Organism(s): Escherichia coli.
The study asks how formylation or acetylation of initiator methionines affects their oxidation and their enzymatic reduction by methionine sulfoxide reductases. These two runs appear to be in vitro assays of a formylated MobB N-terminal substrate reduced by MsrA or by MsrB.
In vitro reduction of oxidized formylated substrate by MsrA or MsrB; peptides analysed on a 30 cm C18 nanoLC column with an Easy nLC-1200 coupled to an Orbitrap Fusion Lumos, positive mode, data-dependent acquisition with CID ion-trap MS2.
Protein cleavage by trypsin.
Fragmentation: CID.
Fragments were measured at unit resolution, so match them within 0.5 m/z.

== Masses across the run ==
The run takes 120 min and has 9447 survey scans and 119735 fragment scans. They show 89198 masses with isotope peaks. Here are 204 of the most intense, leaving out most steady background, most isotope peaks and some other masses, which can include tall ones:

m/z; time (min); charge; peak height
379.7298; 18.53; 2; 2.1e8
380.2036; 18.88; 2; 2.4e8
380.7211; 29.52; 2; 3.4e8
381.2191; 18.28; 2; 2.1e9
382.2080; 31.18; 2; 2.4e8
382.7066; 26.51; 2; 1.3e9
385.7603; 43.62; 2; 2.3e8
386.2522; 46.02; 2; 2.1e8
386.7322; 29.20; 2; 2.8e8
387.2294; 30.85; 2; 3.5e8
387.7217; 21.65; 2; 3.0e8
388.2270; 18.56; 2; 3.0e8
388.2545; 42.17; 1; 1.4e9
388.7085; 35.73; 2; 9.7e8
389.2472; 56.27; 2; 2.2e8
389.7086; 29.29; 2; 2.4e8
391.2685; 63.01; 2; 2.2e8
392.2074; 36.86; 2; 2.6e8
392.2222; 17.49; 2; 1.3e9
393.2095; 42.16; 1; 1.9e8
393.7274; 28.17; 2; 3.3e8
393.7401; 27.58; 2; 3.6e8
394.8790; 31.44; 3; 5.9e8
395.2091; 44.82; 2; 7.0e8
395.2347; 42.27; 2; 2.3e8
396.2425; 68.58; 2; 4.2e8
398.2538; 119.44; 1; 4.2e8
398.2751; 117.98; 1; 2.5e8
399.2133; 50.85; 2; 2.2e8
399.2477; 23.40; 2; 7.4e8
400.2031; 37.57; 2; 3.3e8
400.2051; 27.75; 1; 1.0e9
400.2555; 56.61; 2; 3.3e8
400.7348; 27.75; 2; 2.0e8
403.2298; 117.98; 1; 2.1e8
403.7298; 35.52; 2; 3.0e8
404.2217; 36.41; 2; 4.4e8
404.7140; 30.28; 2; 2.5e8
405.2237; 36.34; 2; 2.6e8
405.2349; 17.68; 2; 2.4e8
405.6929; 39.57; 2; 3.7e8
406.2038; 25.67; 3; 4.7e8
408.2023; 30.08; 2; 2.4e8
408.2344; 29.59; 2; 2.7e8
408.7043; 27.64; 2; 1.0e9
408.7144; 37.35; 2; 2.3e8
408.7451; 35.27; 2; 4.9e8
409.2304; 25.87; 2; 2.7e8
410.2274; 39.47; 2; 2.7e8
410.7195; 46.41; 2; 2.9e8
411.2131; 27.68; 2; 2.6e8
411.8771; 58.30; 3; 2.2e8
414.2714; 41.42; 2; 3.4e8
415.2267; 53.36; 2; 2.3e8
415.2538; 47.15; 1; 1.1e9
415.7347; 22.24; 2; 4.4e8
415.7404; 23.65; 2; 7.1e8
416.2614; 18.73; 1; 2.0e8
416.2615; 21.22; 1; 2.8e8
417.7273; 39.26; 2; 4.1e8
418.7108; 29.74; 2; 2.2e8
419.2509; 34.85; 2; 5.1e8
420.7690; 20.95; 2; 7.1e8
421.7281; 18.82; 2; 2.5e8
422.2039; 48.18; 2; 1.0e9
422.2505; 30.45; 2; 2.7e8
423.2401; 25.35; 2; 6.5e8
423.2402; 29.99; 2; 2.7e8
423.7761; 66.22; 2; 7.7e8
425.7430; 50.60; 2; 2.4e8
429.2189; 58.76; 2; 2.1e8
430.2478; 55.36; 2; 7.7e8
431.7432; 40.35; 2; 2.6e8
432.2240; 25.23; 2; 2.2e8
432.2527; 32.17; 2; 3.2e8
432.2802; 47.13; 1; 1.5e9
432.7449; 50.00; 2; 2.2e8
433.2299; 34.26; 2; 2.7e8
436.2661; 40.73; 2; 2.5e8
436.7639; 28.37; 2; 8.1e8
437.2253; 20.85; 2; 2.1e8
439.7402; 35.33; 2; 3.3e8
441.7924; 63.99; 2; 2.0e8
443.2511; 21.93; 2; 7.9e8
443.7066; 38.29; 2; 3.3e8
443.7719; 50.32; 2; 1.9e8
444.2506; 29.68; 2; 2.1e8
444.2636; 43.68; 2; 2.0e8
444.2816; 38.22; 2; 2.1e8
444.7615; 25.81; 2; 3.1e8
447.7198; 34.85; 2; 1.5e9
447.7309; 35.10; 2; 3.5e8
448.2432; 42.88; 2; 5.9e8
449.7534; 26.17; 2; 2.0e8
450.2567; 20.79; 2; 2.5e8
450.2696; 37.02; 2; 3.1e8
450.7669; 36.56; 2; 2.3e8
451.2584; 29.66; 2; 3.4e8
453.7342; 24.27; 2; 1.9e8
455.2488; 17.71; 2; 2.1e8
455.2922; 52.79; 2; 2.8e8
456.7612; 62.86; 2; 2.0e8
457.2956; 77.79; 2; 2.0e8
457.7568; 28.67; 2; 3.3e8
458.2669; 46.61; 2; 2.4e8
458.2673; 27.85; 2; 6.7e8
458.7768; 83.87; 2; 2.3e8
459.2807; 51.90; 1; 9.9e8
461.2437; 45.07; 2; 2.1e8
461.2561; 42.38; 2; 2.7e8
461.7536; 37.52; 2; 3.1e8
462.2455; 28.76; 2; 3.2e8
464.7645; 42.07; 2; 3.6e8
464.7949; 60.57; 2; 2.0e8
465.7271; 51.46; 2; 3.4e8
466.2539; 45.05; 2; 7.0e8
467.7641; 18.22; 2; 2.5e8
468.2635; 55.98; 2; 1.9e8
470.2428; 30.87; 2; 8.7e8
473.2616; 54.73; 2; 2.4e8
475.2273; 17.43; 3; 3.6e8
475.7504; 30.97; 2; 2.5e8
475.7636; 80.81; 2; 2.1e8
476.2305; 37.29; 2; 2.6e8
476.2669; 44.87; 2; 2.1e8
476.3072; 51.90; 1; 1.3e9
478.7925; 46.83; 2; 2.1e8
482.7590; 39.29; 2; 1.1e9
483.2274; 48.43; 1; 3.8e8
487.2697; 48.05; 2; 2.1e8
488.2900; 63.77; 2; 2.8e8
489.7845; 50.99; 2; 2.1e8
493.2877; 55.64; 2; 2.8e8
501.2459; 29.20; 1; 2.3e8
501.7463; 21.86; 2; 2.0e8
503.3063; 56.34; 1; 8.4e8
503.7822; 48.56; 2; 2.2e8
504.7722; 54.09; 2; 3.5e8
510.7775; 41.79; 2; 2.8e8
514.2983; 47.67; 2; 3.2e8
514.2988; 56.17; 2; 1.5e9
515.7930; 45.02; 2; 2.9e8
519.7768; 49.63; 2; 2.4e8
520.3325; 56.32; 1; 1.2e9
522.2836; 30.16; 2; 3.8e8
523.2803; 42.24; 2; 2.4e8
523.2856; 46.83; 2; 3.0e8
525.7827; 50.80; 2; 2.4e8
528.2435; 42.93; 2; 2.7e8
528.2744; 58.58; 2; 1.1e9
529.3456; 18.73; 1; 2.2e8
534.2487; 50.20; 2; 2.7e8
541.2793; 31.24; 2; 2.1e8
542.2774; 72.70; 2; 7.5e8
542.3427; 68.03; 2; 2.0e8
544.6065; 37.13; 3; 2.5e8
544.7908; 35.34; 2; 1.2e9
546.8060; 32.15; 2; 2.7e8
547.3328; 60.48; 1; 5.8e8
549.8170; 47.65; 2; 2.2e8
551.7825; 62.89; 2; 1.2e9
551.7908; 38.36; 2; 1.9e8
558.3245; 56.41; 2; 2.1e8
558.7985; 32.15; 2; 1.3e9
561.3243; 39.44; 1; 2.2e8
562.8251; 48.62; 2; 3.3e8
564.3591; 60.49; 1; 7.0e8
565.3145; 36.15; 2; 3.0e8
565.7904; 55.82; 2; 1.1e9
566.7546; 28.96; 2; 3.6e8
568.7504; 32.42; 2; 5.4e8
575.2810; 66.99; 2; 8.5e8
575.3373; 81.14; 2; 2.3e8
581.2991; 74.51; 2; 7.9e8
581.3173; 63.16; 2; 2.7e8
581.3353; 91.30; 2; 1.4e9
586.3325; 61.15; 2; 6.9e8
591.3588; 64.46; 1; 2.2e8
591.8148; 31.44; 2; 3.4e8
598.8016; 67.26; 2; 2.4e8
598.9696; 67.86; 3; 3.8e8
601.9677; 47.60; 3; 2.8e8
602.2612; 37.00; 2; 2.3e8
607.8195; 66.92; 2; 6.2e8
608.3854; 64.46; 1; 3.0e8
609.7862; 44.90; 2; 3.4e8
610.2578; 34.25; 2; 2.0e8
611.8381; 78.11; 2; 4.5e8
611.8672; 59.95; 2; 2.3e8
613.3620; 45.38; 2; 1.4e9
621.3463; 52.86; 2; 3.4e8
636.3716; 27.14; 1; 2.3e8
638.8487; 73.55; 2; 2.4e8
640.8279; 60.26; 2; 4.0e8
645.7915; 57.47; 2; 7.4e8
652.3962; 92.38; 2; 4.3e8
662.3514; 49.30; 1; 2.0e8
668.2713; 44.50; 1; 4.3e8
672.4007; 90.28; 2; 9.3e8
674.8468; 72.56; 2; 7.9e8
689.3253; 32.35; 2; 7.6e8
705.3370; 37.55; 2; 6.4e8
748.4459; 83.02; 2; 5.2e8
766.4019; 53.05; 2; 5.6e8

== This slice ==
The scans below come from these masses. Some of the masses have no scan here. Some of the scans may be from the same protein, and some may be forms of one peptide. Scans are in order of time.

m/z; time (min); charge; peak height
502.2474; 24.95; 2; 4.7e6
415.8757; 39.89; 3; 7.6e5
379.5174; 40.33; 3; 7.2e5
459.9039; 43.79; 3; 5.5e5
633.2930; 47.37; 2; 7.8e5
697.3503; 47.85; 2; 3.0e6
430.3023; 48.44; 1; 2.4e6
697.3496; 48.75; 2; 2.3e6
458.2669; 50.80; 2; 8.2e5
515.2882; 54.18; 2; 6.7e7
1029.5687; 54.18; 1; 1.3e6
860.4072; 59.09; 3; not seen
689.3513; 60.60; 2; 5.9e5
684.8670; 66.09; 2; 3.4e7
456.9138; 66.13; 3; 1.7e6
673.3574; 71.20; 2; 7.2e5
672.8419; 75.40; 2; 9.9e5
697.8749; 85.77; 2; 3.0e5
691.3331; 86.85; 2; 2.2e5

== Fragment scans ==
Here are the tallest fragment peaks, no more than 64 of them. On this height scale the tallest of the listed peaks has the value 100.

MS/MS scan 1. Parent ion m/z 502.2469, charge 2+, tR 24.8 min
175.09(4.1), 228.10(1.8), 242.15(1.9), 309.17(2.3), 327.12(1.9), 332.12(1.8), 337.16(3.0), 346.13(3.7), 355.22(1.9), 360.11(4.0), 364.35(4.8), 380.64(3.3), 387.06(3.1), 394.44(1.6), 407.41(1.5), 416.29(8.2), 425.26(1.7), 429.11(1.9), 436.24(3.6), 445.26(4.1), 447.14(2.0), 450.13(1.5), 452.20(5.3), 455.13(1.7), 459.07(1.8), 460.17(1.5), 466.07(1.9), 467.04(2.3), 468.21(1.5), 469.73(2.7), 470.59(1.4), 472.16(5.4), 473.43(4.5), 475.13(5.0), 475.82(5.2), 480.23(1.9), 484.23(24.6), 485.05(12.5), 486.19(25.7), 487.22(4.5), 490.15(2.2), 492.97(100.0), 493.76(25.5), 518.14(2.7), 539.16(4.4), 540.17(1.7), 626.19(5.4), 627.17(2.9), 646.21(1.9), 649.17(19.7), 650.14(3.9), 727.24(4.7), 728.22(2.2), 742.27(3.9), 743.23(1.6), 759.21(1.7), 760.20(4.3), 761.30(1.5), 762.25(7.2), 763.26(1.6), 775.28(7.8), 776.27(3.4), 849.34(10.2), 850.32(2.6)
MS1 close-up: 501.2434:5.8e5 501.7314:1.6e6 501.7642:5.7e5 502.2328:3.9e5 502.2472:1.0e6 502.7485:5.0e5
Call: GPSIM[Dioxidation]PGGQK (high)
Source protein: 6-phosphogluconate dehydrogenase, decarboxylating (gnd, P00350)
Peak annotations:
  337.16 b4-H2O
  416.29 y8-H2O++
  486.19 y5
  487.22 y5 M+1
  490.15 a5
  492.97 p-H2O++
  518.14 b5
  649.17 y6
  650.14 y6 M+1
  762.25 y7
  763.26 y7 M+1
  849.34 y8
  850.32 y8 M+1

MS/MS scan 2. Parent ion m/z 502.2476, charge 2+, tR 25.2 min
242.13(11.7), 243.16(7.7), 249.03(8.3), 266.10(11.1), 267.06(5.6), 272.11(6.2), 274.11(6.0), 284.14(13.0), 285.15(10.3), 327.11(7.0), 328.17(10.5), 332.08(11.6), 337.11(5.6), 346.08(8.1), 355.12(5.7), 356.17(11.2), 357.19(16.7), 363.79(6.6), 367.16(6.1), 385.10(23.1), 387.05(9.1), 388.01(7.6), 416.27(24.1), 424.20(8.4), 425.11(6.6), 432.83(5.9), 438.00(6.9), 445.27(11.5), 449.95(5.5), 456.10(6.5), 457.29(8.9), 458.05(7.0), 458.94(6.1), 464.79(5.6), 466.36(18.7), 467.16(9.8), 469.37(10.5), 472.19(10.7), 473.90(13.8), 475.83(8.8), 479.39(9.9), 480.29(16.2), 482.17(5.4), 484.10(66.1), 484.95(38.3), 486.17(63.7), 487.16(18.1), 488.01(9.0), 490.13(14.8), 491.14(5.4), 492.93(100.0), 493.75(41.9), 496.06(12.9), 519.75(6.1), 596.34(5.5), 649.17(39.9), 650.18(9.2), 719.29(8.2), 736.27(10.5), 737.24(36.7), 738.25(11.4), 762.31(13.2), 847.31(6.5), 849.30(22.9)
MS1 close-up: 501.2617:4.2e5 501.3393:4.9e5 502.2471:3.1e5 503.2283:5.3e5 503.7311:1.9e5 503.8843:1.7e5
The same precursor as scan 1 and at about the same time. Recurring here: that scan's y5, y6, y7 and y8.
Call: GPSIM[Dioxidation]PGGQK (high)
Source protein: 6-phosphogluconate dehydrogenase, decarboxylating (gnd, P00350)
Peak annotations:
  242.13 b3
  327.11 a4
  332.08 y3
  337.11 b4-H2O
  355.12 b4
  473.90 y9++
  486.17 y5
  487.16 y5 M+1
  490.13 a5
  492.93 p-H2O++
  649.17 y6
  650.18 y6 M+1
  762.31 y7
  849.30 y8

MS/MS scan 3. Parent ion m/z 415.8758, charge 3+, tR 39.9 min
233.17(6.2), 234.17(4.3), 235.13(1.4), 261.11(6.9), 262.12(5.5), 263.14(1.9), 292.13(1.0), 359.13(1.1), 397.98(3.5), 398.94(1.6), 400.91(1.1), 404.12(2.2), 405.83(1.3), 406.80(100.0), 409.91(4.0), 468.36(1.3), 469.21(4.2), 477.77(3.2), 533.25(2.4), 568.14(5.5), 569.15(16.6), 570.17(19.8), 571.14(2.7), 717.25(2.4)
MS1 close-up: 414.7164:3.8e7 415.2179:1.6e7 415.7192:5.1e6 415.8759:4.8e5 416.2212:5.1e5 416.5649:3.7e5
Call: YQQLWSQHR (high)
Source protein: Altronate oxidoreductase (uxaB, P0A6L8)
Peak annotations:
  477.77 y7++
  533.25 b4

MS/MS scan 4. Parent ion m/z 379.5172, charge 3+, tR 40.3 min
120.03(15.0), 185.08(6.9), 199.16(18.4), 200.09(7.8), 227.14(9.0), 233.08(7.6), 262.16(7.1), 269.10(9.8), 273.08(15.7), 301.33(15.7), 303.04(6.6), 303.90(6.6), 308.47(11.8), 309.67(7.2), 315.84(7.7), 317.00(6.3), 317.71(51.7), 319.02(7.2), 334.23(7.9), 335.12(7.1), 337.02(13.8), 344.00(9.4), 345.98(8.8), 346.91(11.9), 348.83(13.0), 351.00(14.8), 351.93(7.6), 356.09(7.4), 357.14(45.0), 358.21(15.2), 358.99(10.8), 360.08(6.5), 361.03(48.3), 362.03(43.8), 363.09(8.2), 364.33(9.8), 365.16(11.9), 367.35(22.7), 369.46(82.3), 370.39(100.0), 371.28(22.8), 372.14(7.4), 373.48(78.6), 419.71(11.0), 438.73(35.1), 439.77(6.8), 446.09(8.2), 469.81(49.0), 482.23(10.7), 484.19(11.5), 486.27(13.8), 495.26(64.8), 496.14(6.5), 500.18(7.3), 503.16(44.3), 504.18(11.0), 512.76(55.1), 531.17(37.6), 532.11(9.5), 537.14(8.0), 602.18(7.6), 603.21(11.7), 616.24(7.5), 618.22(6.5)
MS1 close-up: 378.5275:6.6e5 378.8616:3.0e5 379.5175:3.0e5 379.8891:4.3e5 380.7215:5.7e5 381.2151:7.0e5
Call: FSHFN[Deamidated]GALDK (high)
Source protein: Altronate oxidoreductase (uxaB, P0A6L8)
Peak annotations:
  120.03 Imm-F
  262.16 y2
  317.71 b5++
  373.48 p-H2O+++
  446.09 y4
  495.26 y9++
  503.16 y5
  504.18 y5 M+1
  616.24 b5-H2O
  618.22 y6

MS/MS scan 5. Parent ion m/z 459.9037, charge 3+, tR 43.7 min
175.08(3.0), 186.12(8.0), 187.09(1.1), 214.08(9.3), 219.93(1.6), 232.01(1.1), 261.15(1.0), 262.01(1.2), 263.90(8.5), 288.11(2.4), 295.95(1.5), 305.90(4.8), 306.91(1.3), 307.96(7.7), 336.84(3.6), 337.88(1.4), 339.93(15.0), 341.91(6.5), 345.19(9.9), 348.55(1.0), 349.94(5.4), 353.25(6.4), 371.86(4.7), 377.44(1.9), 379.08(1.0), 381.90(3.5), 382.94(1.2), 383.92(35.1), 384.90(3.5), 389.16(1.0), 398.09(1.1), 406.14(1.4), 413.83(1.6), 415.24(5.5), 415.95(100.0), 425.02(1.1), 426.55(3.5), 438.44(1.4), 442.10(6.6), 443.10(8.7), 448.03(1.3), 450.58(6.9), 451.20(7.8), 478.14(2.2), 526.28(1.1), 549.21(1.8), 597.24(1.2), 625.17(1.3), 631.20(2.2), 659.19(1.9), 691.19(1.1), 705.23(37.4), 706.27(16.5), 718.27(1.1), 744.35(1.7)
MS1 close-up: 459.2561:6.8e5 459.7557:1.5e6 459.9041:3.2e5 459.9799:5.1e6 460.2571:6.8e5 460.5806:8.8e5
Call: QQIGVVGM[Oxidation]AVM[Oxidation]GR (high)
Source protein: 6-phosphogluconate dehydrogenase, decarboxylating (gnd, P00350)
Peak annotations:
  175.08 y1
  214.08 y2-H2O or b4++
  263.90 b5++
  339.93 y6-H2O++ or y6-NH3++
  341.91 b7++
  353.25 b3-NH3
  415.24 b8++
  478.14 y4

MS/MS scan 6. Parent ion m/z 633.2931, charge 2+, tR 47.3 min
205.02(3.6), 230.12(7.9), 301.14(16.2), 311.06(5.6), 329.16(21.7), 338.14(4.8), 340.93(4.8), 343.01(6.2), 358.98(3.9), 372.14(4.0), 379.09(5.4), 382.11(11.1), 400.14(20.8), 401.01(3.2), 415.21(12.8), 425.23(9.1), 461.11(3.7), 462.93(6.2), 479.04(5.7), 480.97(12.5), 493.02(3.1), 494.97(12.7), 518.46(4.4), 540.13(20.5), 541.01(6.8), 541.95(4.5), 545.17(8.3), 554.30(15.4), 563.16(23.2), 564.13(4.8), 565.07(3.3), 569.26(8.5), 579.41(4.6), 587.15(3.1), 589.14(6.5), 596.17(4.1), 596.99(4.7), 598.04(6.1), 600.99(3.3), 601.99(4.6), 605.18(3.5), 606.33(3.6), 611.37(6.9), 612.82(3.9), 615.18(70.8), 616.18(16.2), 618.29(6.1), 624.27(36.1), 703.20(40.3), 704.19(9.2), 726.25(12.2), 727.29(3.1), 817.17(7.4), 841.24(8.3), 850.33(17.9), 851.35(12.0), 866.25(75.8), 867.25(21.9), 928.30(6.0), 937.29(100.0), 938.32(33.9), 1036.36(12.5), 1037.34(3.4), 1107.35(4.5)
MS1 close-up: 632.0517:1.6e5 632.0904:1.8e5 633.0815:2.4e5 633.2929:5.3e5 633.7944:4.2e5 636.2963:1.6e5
Call: SAAVAYYDSYR (very high)
Source protein: 6-phosphogluconate dehydrogenase, decarboxylating (gnd, P00350)
Peak annotations:
  230.12 b3
  301.14 a4
  311.06 b4-H2O
  329.16 b4
  338.14 y2
  372.14 a5
  382.11 b5-H2O
  400.14 b5
  401.01 b5 M+1
  425.23 y3
  540.13 y4
  541.01 y4 M+1
  545.17 b6-H2O
  554.30 y9++
  563.16 b6
  564.13 b6 M+1
  624.27 p-H2O++
  703.20 y5
  704.19 y5 M+1
  726.25 b7
  727.29 b7 M+1
  841.24 b8
  866.25 y6
  867.25 y6 M+1
  928.30 b9
  937.29 y7
  938.32 y7 M+1
  1036.36 y8
  1037.34 y8 M+1
  1107.35 y9

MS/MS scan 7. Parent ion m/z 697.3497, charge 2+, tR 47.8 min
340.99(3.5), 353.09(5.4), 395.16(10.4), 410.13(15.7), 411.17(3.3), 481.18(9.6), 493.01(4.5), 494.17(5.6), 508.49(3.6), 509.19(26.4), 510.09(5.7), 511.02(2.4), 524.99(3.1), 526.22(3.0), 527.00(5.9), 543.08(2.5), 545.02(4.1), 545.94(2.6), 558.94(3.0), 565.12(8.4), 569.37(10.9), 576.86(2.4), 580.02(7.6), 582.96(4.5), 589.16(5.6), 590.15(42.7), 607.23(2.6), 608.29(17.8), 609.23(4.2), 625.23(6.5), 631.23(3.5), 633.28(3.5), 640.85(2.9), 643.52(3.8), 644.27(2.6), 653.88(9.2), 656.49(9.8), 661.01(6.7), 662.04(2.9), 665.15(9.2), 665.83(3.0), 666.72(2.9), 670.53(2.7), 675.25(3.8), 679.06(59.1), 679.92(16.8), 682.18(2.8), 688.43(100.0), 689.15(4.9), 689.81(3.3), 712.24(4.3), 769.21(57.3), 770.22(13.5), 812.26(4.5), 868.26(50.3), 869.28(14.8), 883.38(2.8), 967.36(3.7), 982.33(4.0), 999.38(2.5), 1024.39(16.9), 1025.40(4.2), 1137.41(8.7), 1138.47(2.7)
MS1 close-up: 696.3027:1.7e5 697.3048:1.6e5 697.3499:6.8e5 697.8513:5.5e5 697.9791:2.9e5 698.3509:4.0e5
Call: QQIGVVGM[Oxidation]AVM[Dioxidation]GR (high)
Source protein: 6-phosphogluconate dehydrogenase, decarboxylating (gnd, P00350)
Peak annotations:
  353.09 b3-NH3
  395.16 y3
  410.13 b4-NH3
  411.17 b4-NH3 M+1
  494.17 y4
  509.19 b5-NH3
  510.09 b5-NH3 M+1
  526.22 b5
  565.12 y5
  569.37 y11++
  607.23 b6-H2O
  608.29 b6-NH3
  609.23 b6-NH3 M+1
  625.23 b6
  665.15 b7-NH3
  682.18 b7
  688.43 p-H2O++
  712.24 y6
  769.21 y7
  770.22 y7 M+1
  812.26 b8-NH3
  868.26 y8
  869.28 y8 M+1
  883.38 b9-NH3
  967.36 y9
  982.33 b10-NH3
  999.38 b10
  1024.39 y10
  1025.40 y10 M+1
  1137.41 y11
  1138.47 y11 M+1

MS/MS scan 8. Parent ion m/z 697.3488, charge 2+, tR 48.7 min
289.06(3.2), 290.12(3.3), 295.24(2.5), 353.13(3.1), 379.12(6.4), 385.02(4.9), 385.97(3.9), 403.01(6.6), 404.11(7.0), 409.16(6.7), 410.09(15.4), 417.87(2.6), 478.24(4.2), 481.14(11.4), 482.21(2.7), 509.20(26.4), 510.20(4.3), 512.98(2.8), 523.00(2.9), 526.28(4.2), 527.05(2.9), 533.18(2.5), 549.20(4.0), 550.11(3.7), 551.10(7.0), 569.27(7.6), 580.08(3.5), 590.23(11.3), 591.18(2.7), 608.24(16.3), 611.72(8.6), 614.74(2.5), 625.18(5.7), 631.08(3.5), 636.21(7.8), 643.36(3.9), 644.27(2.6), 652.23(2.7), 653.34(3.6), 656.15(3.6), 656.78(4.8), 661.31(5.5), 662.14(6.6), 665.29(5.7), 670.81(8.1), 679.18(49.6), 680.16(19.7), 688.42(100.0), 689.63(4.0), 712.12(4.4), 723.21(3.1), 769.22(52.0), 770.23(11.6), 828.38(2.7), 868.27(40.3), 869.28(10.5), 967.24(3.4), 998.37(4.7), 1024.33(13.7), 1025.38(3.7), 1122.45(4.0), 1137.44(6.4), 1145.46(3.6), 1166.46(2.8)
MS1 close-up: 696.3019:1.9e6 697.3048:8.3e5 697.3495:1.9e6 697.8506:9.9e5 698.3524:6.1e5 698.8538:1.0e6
Same precursor as scan 7. A modification may sit on another residue here, which would move the fragments between the two sites. Shared peaks include that scan's b5, b6, y6, y7, y8, y10 and y11.
Call: QQIGVVGM[Dioxidation]AVM[Oxidation]GR (high)
Source protein: 6-phosphogluconate dehydrogenase, decarboxylating (gnd, P00350)
Peak annotations:
  353.13 b3-NH3
  379.12 y3
  385.02 y7++
  409.16 b4-H2O
  410.09 b4-NH3
  478.24 y4
  509.20 b5-NH3
  510.20 b5-NH3 M+1
  526.28 b5
  549.20 y5
  608.24 b6-NH3
  625.18 b6
  665.29 b7-NH3
  688.42 p-H2O++
  712.12 y6
  769.22 y7
  770.23 y7 M+1
  868.27 y8
  869.28 y8 M+1
  998.37 b10-NH3
  1024.33 y10
  1025.38 y10 M+1
  1137.44 y11
  1145.46 b11-NH3

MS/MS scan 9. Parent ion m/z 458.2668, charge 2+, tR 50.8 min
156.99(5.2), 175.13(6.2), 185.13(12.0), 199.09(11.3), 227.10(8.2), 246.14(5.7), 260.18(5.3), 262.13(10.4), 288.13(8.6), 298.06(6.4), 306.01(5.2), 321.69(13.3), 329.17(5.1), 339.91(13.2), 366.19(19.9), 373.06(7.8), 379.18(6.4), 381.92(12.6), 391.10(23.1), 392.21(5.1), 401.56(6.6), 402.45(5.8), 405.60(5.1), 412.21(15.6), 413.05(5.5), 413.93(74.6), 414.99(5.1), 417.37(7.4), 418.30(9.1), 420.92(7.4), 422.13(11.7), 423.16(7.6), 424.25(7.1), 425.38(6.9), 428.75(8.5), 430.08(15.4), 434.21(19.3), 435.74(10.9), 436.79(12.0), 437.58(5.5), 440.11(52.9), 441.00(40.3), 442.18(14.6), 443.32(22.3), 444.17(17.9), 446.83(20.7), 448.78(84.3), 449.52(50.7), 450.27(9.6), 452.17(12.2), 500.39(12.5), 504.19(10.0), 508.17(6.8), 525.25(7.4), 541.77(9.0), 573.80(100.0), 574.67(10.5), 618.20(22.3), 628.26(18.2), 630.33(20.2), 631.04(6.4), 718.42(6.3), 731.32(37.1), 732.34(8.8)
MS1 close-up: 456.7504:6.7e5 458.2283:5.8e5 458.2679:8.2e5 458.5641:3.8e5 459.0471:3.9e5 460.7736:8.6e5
Call: LALNIESR (very high)
Source protein: 6-phosphogluconate dehydrogenase, decarboxylating (gnd, P00350)
Peak annotations:
  175.13 y1
  185.13 b2
  262.13 y2
  298.06 b3
  366.19 y6++
  373.06 y3-H2O
  391.10 y3
  392.21 y3 M+1
  412.21 b4
  413.05 b4 M+1
  448.78 p-H2O++
  504.19 y4
  508.17 b5-NH3
  525.25 b5
  618.20 y5
  731.32 y6
  732.34 y6 M+1

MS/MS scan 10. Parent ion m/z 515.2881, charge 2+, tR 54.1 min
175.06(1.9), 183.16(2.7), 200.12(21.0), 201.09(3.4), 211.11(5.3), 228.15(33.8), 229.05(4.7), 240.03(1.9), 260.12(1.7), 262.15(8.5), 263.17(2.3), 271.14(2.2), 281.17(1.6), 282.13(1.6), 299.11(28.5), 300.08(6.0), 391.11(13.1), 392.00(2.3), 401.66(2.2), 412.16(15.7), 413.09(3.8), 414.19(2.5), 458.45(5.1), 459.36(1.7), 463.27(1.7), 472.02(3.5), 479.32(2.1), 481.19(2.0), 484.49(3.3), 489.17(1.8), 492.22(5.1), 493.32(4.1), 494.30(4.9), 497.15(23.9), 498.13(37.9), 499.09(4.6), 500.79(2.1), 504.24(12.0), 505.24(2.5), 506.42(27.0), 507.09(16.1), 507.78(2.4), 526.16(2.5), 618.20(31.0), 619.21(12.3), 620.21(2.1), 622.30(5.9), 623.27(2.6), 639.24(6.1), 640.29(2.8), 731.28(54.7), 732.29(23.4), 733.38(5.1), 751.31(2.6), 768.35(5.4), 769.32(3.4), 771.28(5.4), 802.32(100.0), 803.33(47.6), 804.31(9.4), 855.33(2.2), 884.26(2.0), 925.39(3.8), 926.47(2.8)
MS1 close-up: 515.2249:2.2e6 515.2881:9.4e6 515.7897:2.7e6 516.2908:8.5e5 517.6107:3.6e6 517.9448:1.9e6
Against scan 9, this peptide measures about 114.04 Da heavier. Shared peaks include that scan's y1, y2, y3, y4, y5 and y6. Shifted by that mass: that scan's b2 to 299.11 (b3 here), b3 to 412.16 (b4 here), b4 to 526.16 (b5 here), b5 to 639.24 (b6 here).
Call: NLALNIESR (very high)
Source protein: 6-phosphogluconate dehydrogenase, decarboxylating (gnd, P00350)
Peak annotations:
  175.06 y1
  200.12 a2
  211.11 b2-NH3
  228.15 b2
  262.15 y2
  271.14 a3
  282.13 b3-NH3
  299.11 b3
  391.11 y3
  392.00 y3 M+1
  401.66 y7++
  412.16 b4
  413.09 b4 M+1
  504.24 y4
  505.24 y4 M+1
  506.42 p-H2O++
  507.09 p-NH3++
  526.16 b5
  618.20 y5
  619.21 y5 M+1
  622.30 b6-NH3
  623.27 b6-NH3 M+1
  639.24 b6
  640.29 b6 M+1
  731.28 y6
  732.29 y6 M+1
  751.31 b7-NH3
  768.35 b7
  769.32 b7 M+1
  802.32 y7
  803.33 y7 M+1
  855.33 b8

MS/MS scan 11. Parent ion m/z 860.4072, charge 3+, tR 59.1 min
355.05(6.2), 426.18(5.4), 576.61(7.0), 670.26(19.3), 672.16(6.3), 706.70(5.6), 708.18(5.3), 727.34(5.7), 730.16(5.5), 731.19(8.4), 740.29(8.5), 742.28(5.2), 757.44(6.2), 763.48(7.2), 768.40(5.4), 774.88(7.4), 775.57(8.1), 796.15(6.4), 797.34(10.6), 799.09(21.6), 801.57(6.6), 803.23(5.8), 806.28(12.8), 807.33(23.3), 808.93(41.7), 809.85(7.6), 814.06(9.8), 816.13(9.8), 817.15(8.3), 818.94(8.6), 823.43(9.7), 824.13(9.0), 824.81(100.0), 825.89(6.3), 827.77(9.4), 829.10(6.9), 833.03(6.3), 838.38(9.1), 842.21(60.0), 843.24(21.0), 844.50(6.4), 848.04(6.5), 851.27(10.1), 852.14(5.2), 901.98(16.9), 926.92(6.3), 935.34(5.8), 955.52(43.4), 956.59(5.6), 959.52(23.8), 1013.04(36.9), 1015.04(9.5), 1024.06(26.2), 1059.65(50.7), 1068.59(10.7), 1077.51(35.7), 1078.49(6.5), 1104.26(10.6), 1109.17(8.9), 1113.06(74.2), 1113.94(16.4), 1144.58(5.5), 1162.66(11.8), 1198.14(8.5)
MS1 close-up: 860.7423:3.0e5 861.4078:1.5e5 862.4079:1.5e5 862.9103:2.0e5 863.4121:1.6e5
Call: IAAVAEDGEP[Oxidation]C[Carbamidomethyl]VTYIGADGAGHYVK (low)
Source protein: 6-phosphogluconate dehydrogenase, decarboxylating (gnd, P00350), if the peptide is right
Peak annotations:
  426.18 b5
  670.26 b7
  727.34 b8
  731.19 y7
  775.57 y22+++
  799.09 y23+++
  806.28 y15++
  838.38 b9-H2O
  926.92 y17++
  955.52 y18++
  1013.04 y19++
  1068.59 y20-H2O++
  1077.51 y20++
  1113.06 y21++
  1162.66 y22++
  1198.14 y23++

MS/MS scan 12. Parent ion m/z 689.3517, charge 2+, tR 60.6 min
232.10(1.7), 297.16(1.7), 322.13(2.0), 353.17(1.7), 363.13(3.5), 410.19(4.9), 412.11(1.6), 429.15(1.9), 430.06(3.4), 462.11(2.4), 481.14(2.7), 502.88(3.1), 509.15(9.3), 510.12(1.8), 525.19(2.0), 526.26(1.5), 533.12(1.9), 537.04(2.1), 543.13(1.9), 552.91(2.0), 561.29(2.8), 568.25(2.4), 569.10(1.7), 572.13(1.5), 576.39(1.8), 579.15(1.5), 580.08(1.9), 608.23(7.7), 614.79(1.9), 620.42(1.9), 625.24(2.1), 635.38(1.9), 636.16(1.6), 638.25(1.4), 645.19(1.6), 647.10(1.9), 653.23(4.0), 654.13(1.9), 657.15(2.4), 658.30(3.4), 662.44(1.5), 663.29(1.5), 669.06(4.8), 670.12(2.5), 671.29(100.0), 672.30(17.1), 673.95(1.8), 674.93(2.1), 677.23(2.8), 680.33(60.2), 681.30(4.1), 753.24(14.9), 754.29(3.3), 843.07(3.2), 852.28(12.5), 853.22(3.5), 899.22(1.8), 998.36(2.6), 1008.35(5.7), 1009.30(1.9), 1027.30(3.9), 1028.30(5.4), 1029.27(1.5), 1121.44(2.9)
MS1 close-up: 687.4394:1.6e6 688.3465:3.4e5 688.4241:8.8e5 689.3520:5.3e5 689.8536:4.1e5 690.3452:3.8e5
Against scan 8, the neutral mass is about 15.99 Da lighter. Recurring here: scan 8's b6. Shifted by that mass: scan 8's y3 to 363.13, y4 to 462.11, y7 to 753.24, y8 to 852.28, y10 to 1008.35.
Call: QQIGVVGM[Dioxidation]AVMGR (high)
Source protein: 6-phosphogluconate dehydrogenase, decarboxylating (gnd, P00350)
Peak annotations:
  363.13 y3
  410.19 b4-NH3
  462.11 y4
  509.15 b5-NH3
  510.12 b5-NH3 M+1
  561.29 y11++
  608.23 b6-NH3
  625.24 b6
  680.33 p-H2O++
  753.24 y7
  754.29 y7 M+1
  852.28 y8
  853.22 y8 M+1
  998.36 b10-NH3
  1008.35 y10
  1009.30 y10 M+1
  1121.44 y11

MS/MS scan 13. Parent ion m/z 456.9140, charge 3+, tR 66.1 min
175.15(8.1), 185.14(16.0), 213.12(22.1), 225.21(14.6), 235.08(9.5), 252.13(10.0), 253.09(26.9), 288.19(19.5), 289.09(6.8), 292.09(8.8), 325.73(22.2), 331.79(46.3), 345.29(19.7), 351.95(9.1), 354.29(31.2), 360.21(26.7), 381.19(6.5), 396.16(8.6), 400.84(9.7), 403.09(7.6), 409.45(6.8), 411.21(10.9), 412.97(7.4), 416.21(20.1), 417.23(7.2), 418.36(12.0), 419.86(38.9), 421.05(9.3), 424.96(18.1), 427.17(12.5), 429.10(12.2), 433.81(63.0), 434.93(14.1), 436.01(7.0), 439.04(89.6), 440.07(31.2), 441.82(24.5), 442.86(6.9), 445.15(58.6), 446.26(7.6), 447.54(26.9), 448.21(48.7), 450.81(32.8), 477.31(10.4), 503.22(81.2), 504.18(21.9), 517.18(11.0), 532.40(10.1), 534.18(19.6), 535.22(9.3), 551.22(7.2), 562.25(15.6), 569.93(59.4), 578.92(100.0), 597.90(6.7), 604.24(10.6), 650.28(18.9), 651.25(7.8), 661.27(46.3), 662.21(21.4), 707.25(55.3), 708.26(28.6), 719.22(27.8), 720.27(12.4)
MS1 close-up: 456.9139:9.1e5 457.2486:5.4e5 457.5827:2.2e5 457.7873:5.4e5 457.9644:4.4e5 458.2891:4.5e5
Call: IVSYAQGFSQLR (very high)
Source protein: 6-phosphogluconate dehydrogenase, decarboxylating (gnd, P00350)
Peak annotations:
  175.15 y1
  185.14 a2
  213.12 b2
  288.19 y2
  331.79 b6++
  354.29 y6++
  360.21 b7++
  416.21 y3
  417.23 y3 M+1
  418.36 y7++
  433.81 b8++
  450.81 p-H2O+++
  477.31 b9++
  503.22 y4
  504.18 y4 M+1
  534.18 b5
  578.92 y10++
  597.90 b11++
  650.28 y5
  651.25 y5 M+1
  707.25 y6
  708.26 y6 M+1
  719.22 b7
  720.27 b7 M+1

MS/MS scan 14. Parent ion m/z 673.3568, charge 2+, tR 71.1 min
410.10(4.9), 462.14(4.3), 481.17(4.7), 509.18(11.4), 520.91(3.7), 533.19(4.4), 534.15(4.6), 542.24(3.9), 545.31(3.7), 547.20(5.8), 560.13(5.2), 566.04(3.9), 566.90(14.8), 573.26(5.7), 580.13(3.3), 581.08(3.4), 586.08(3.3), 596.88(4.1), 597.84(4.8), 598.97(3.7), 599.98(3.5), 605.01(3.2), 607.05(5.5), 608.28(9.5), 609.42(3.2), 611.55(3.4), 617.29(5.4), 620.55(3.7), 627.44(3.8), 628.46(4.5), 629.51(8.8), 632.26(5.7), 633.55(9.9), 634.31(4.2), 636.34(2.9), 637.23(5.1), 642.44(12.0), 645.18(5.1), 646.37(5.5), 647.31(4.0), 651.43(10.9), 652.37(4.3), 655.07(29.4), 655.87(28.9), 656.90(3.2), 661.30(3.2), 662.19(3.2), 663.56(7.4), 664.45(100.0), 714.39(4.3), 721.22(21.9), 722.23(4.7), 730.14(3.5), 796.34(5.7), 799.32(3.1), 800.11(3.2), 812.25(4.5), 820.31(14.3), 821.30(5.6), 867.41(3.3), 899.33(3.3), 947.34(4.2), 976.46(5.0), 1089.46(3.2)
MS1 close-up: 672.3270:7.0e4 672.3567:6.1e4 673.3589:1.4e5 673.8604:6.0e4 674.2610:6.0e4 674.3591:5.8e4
Against scan 12, this peptide measures about 31.99 Da lighter. Recurring here: scan 12's y4. Shifted by that mass: that scan's y7 to 721.22, y8 to 820.31, y10 to 976.46, y11 to 1089.46.
Call: QQIGVVGMAVMGR (very high)
Source protein: 6-phosphogluconate dehydrogenase, decarboxylating (gnd, P00350)
Peak annotations:
  410.10 b4-NH3
  462.14 y4
  509.18 b5-NH3
  533.19 y5
  608.28 b6-NH3
  721.22 y7
  722.23 y7 M+1
  796.34 b8-NH3
  820.31 y8
  821.30 y8 M+1
  867.41 b9-NH3
  976.46 y10
  1089.46 y11

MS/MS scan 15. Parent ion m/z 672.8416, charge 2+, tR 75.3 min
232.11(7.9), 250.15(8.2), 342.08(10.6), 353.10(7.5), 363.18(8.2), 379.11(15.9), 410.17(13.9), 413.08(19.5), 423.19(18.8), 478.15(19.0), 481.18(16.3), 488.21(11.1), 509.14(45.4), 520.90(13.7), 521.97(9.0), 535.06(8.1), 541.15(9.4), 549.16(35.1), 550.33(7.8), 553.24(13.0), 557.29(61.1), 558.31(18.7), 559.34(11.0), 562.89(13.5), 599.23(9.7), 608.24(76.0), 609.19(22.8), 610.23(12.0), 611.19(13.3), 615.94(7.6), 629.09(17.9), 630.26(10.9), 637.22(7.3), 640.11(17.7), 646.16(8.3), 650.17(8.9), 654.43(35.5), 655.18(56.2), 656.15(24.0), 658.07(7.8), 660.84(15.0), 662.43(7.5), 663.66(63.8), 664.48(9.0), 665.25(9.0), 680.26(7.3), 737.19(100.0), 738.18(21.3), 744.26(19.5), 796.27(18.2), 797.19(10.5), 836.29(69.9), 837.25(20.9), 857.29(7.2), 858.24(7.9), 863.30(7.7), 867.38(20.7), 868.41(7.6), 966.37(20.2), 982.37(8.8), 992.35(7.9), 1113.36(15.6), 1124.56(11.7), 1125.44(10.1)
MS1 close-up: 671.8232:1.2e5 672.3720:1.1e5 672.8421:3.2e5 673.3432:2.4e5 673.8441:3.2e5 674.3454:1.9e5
Compared with scan 8, the neutral mass is about 49.01 Da lighter. The peaks in common include scan 8's y3, y4 and y5.
Call: [Gln->pyro-Glu]-QQIGVVGMAVM[Oxidation]GR (very high)
Source protein: 6-phosphogluconate dehydrogenase, decarboxylating (gnd, P00350)
Peak annotations:
  232.11 y2
  353.10 b3
  379.11 y3
  410.17 b4
  478.15 y4
  481.18 a5
  509.14 b5
  549.16 y5
  550.33 y5 M+1
  553.24 y11++
  608.24 b6
  609.19 b6 M+1
  637.22 a7
  663.66 p-H2O++
  680.26 y6
  737.19 y7
  738.18 y7 M+1
  796.27 b8
  797.19 b8 M+1
  836.29 y8
  837.25 y8 M+1
  867.38 b9
  868.41 b9 M+1
  966.37 b10
  992.35 y10
  1113.36 b11

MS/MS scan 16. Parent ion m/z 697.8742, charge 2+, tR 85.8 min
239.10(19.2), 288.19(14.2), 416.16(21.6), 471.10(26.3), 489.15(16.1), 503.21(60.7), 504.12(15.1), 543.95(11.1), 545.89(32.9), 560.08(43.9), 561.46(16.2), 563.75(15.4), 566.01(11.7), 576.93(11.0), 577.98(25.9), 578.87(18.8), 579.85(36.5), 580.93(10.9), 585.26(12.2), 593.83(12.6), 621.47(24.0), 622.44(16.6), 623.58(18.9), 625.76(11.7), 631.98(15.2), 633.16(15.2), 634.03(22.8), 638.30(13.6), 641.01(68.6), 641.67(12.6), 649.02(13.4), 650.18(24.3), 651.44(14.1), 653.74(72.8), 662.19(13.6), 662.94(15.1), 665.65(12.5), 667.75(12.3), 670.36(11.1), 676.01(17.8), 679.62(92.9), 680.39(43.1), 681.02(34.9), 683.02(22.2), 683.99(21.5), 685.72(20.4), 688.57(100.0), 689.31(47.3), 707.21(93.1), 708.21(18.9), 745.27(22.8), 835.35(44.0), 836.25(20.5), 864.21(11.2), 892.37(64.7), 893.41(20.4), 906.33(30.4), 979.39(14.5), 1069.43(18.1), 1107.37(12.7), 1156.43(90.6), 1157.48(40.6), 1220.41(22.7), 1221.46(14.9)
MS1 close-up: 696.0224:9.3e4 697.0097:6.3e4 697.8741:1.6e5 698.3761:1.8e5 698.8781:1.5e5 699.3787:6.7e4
Relative to scan 13, the neutral mass is about 26.01 Da heavier. The peaks in common include scan 13's y2, y3, y4, y5 and y6. Shifted by that mass: scan 13's b2 to 239.10, b5 to 560.08, b7 to 745.27.
Call: [Delta:H(2)C(2)]-IVSYAQGFSQLR (high)
Source protein: 6-phosphogluconate dehydrogenase, decarboxylating (gnd, P00350)
Peak annotations:
  239.10 b2
  288.19 y2
  416.16 y3
  471.10 b4-H2O
  489.15 b4
  503.21 y4
  504.12 y4 M+1
  560.08 b5
  633.16 y5-NH3
  650.18 y5
  688.57 p-H2O++
  707.21 y6
  708.21 y6 M+1
  745.27 b7
  835.35 y7
  836.25 y7 M+1
  892.37 b8
  893.41 b8 M+1
  906.33 y8
  979.39 b9
  1069.43 y9
  1107.37 b10
  1156.43 y10
  1157.48 y10 M+1
  1220.41 b11
  1221.46 b11 M+1

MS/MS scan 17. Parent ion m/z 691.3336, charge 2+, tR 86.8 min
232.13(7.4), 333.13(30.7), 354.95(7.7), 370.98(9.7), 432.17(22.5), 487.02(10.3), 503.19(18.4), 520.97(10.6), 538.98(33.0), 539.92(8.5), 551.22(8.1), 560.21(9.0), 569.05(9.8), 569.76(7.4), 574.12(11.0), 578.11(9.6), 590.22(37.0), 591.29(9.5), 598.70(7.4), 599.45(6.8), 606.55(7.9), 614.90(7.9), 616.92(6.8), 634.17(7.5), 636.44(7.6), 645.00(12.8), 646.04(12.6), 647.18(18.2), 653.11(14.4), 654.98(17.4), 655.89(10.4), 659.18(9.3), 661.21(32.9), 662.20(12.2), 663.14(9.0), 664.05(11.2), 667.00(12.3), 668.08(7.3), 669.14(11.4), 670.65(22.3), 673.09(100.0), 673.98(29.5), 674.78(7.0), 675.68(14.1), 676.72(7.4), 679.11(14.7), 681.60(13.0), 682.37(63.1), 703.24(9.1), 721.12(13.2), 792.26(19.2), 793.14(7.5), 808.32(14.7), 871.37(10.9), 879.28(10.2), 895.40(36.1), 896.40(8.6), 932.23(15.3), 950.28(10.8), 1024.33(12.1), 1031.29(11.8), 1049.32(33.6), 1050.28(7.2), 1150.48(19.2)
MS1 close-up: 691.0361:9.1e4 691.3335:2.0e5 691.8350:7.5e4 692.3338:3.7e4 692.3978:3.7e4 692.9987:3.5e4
Call: DELESFASAVTGR (very high)
Source protein: Altronate oxidoreductase (uxaB, P0A6L8)
Peak annotations:
  232.13 y2
  333.13 y3
  432.17 y4
  487.02 b4
  503.19 y5
  574.12 b5
  590.22 y6
  591.29 y6 M+1
  661.21 y7
  662.20 y7 M+1
  682.37 p-H2O++
  703.24 b6-H2O
  721.12 b6
  792.26 b7
  793.14 b7 M+1
  808.32 y8
  879.28 b8
  895.40 y9
  896.40 y9 M+1
  932.23 b9-H2O
  950.28 b9
  1024.33 y10
  1031.29 b10-H2O
  1049.32 b10
  1050.28 b10 M+1
  1150.48 b11

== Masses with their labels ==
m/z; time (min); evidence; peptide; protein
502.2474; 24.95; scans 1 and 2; GPSIM[Dioxidation]PGGQK; gnd
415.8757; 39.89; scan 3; YQQLWSQHR; uxaB
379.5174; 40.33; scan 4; FSHFN[Deamidated]GALDK; uxaB
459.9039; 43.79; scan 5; QQIGVVGM[Oxidation]AVM[Oxidation]GR; gnd
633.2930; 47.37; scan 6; SAAVAYYDSYR; gnd
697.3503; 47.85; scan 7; QQIGVVGM[Oxidation]AVM[Dioxidation]GR; gnd
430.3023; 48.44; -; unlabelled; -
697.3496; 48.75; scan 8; QQIGVVGM[Dioxidation]AVM[Oxidation]GR; gnd
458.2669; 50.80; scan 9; LALNIESR; gnd
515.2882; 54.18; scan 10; NLALNIESR; gnd
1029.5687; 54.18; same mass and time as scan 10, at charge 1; NLALNIESR; gnd
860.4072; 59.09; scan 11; IAAVAEDGEP[Oxidation]C[Carbamidomethyl]VTYIGADGAGHYVK (only a guess); gnd, if the peptide is right
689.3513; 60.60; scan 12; QQIGVVGM[Dioxidation]AVMGR; gnd
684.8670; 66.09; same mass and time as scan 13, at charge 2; IVSYAQGFSQLR; gnd
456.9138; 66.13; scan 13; IVSYAQGFSQLR; gnd
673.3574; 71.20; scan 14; QQIGVVGMAVMGR; gnd
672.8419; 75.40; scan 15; [Gln->pyro-Glu]-QQIGVVGMAVM[Oxidation]GR; gnd
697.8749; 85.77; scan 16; [Delta:H(2)C(2)]-IVSYAQGFSQLR; gnd
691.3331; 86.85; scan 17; DELESFASAVTGR; uxaB

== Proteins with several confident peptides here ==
- Scans 1, 2, 5, 6, 7, 8, 9, 10, 12, 13, 14, 15 and 16: 6 peptides of 6-phosphogluconate dehydrogenase, decarboxylating (gnd, P00350). These scans cover residues 4-25, 137-146, 330-341 and 422-432 of its 468 residues. Scan 11 may belong here too.
- Scans 3, 4 and 17: 3 peptides of Altronate oxidoreductase (uxaB, P0A6L8). These scans cover residues 154-163, 334-346 and 421-429 of its 483 residues.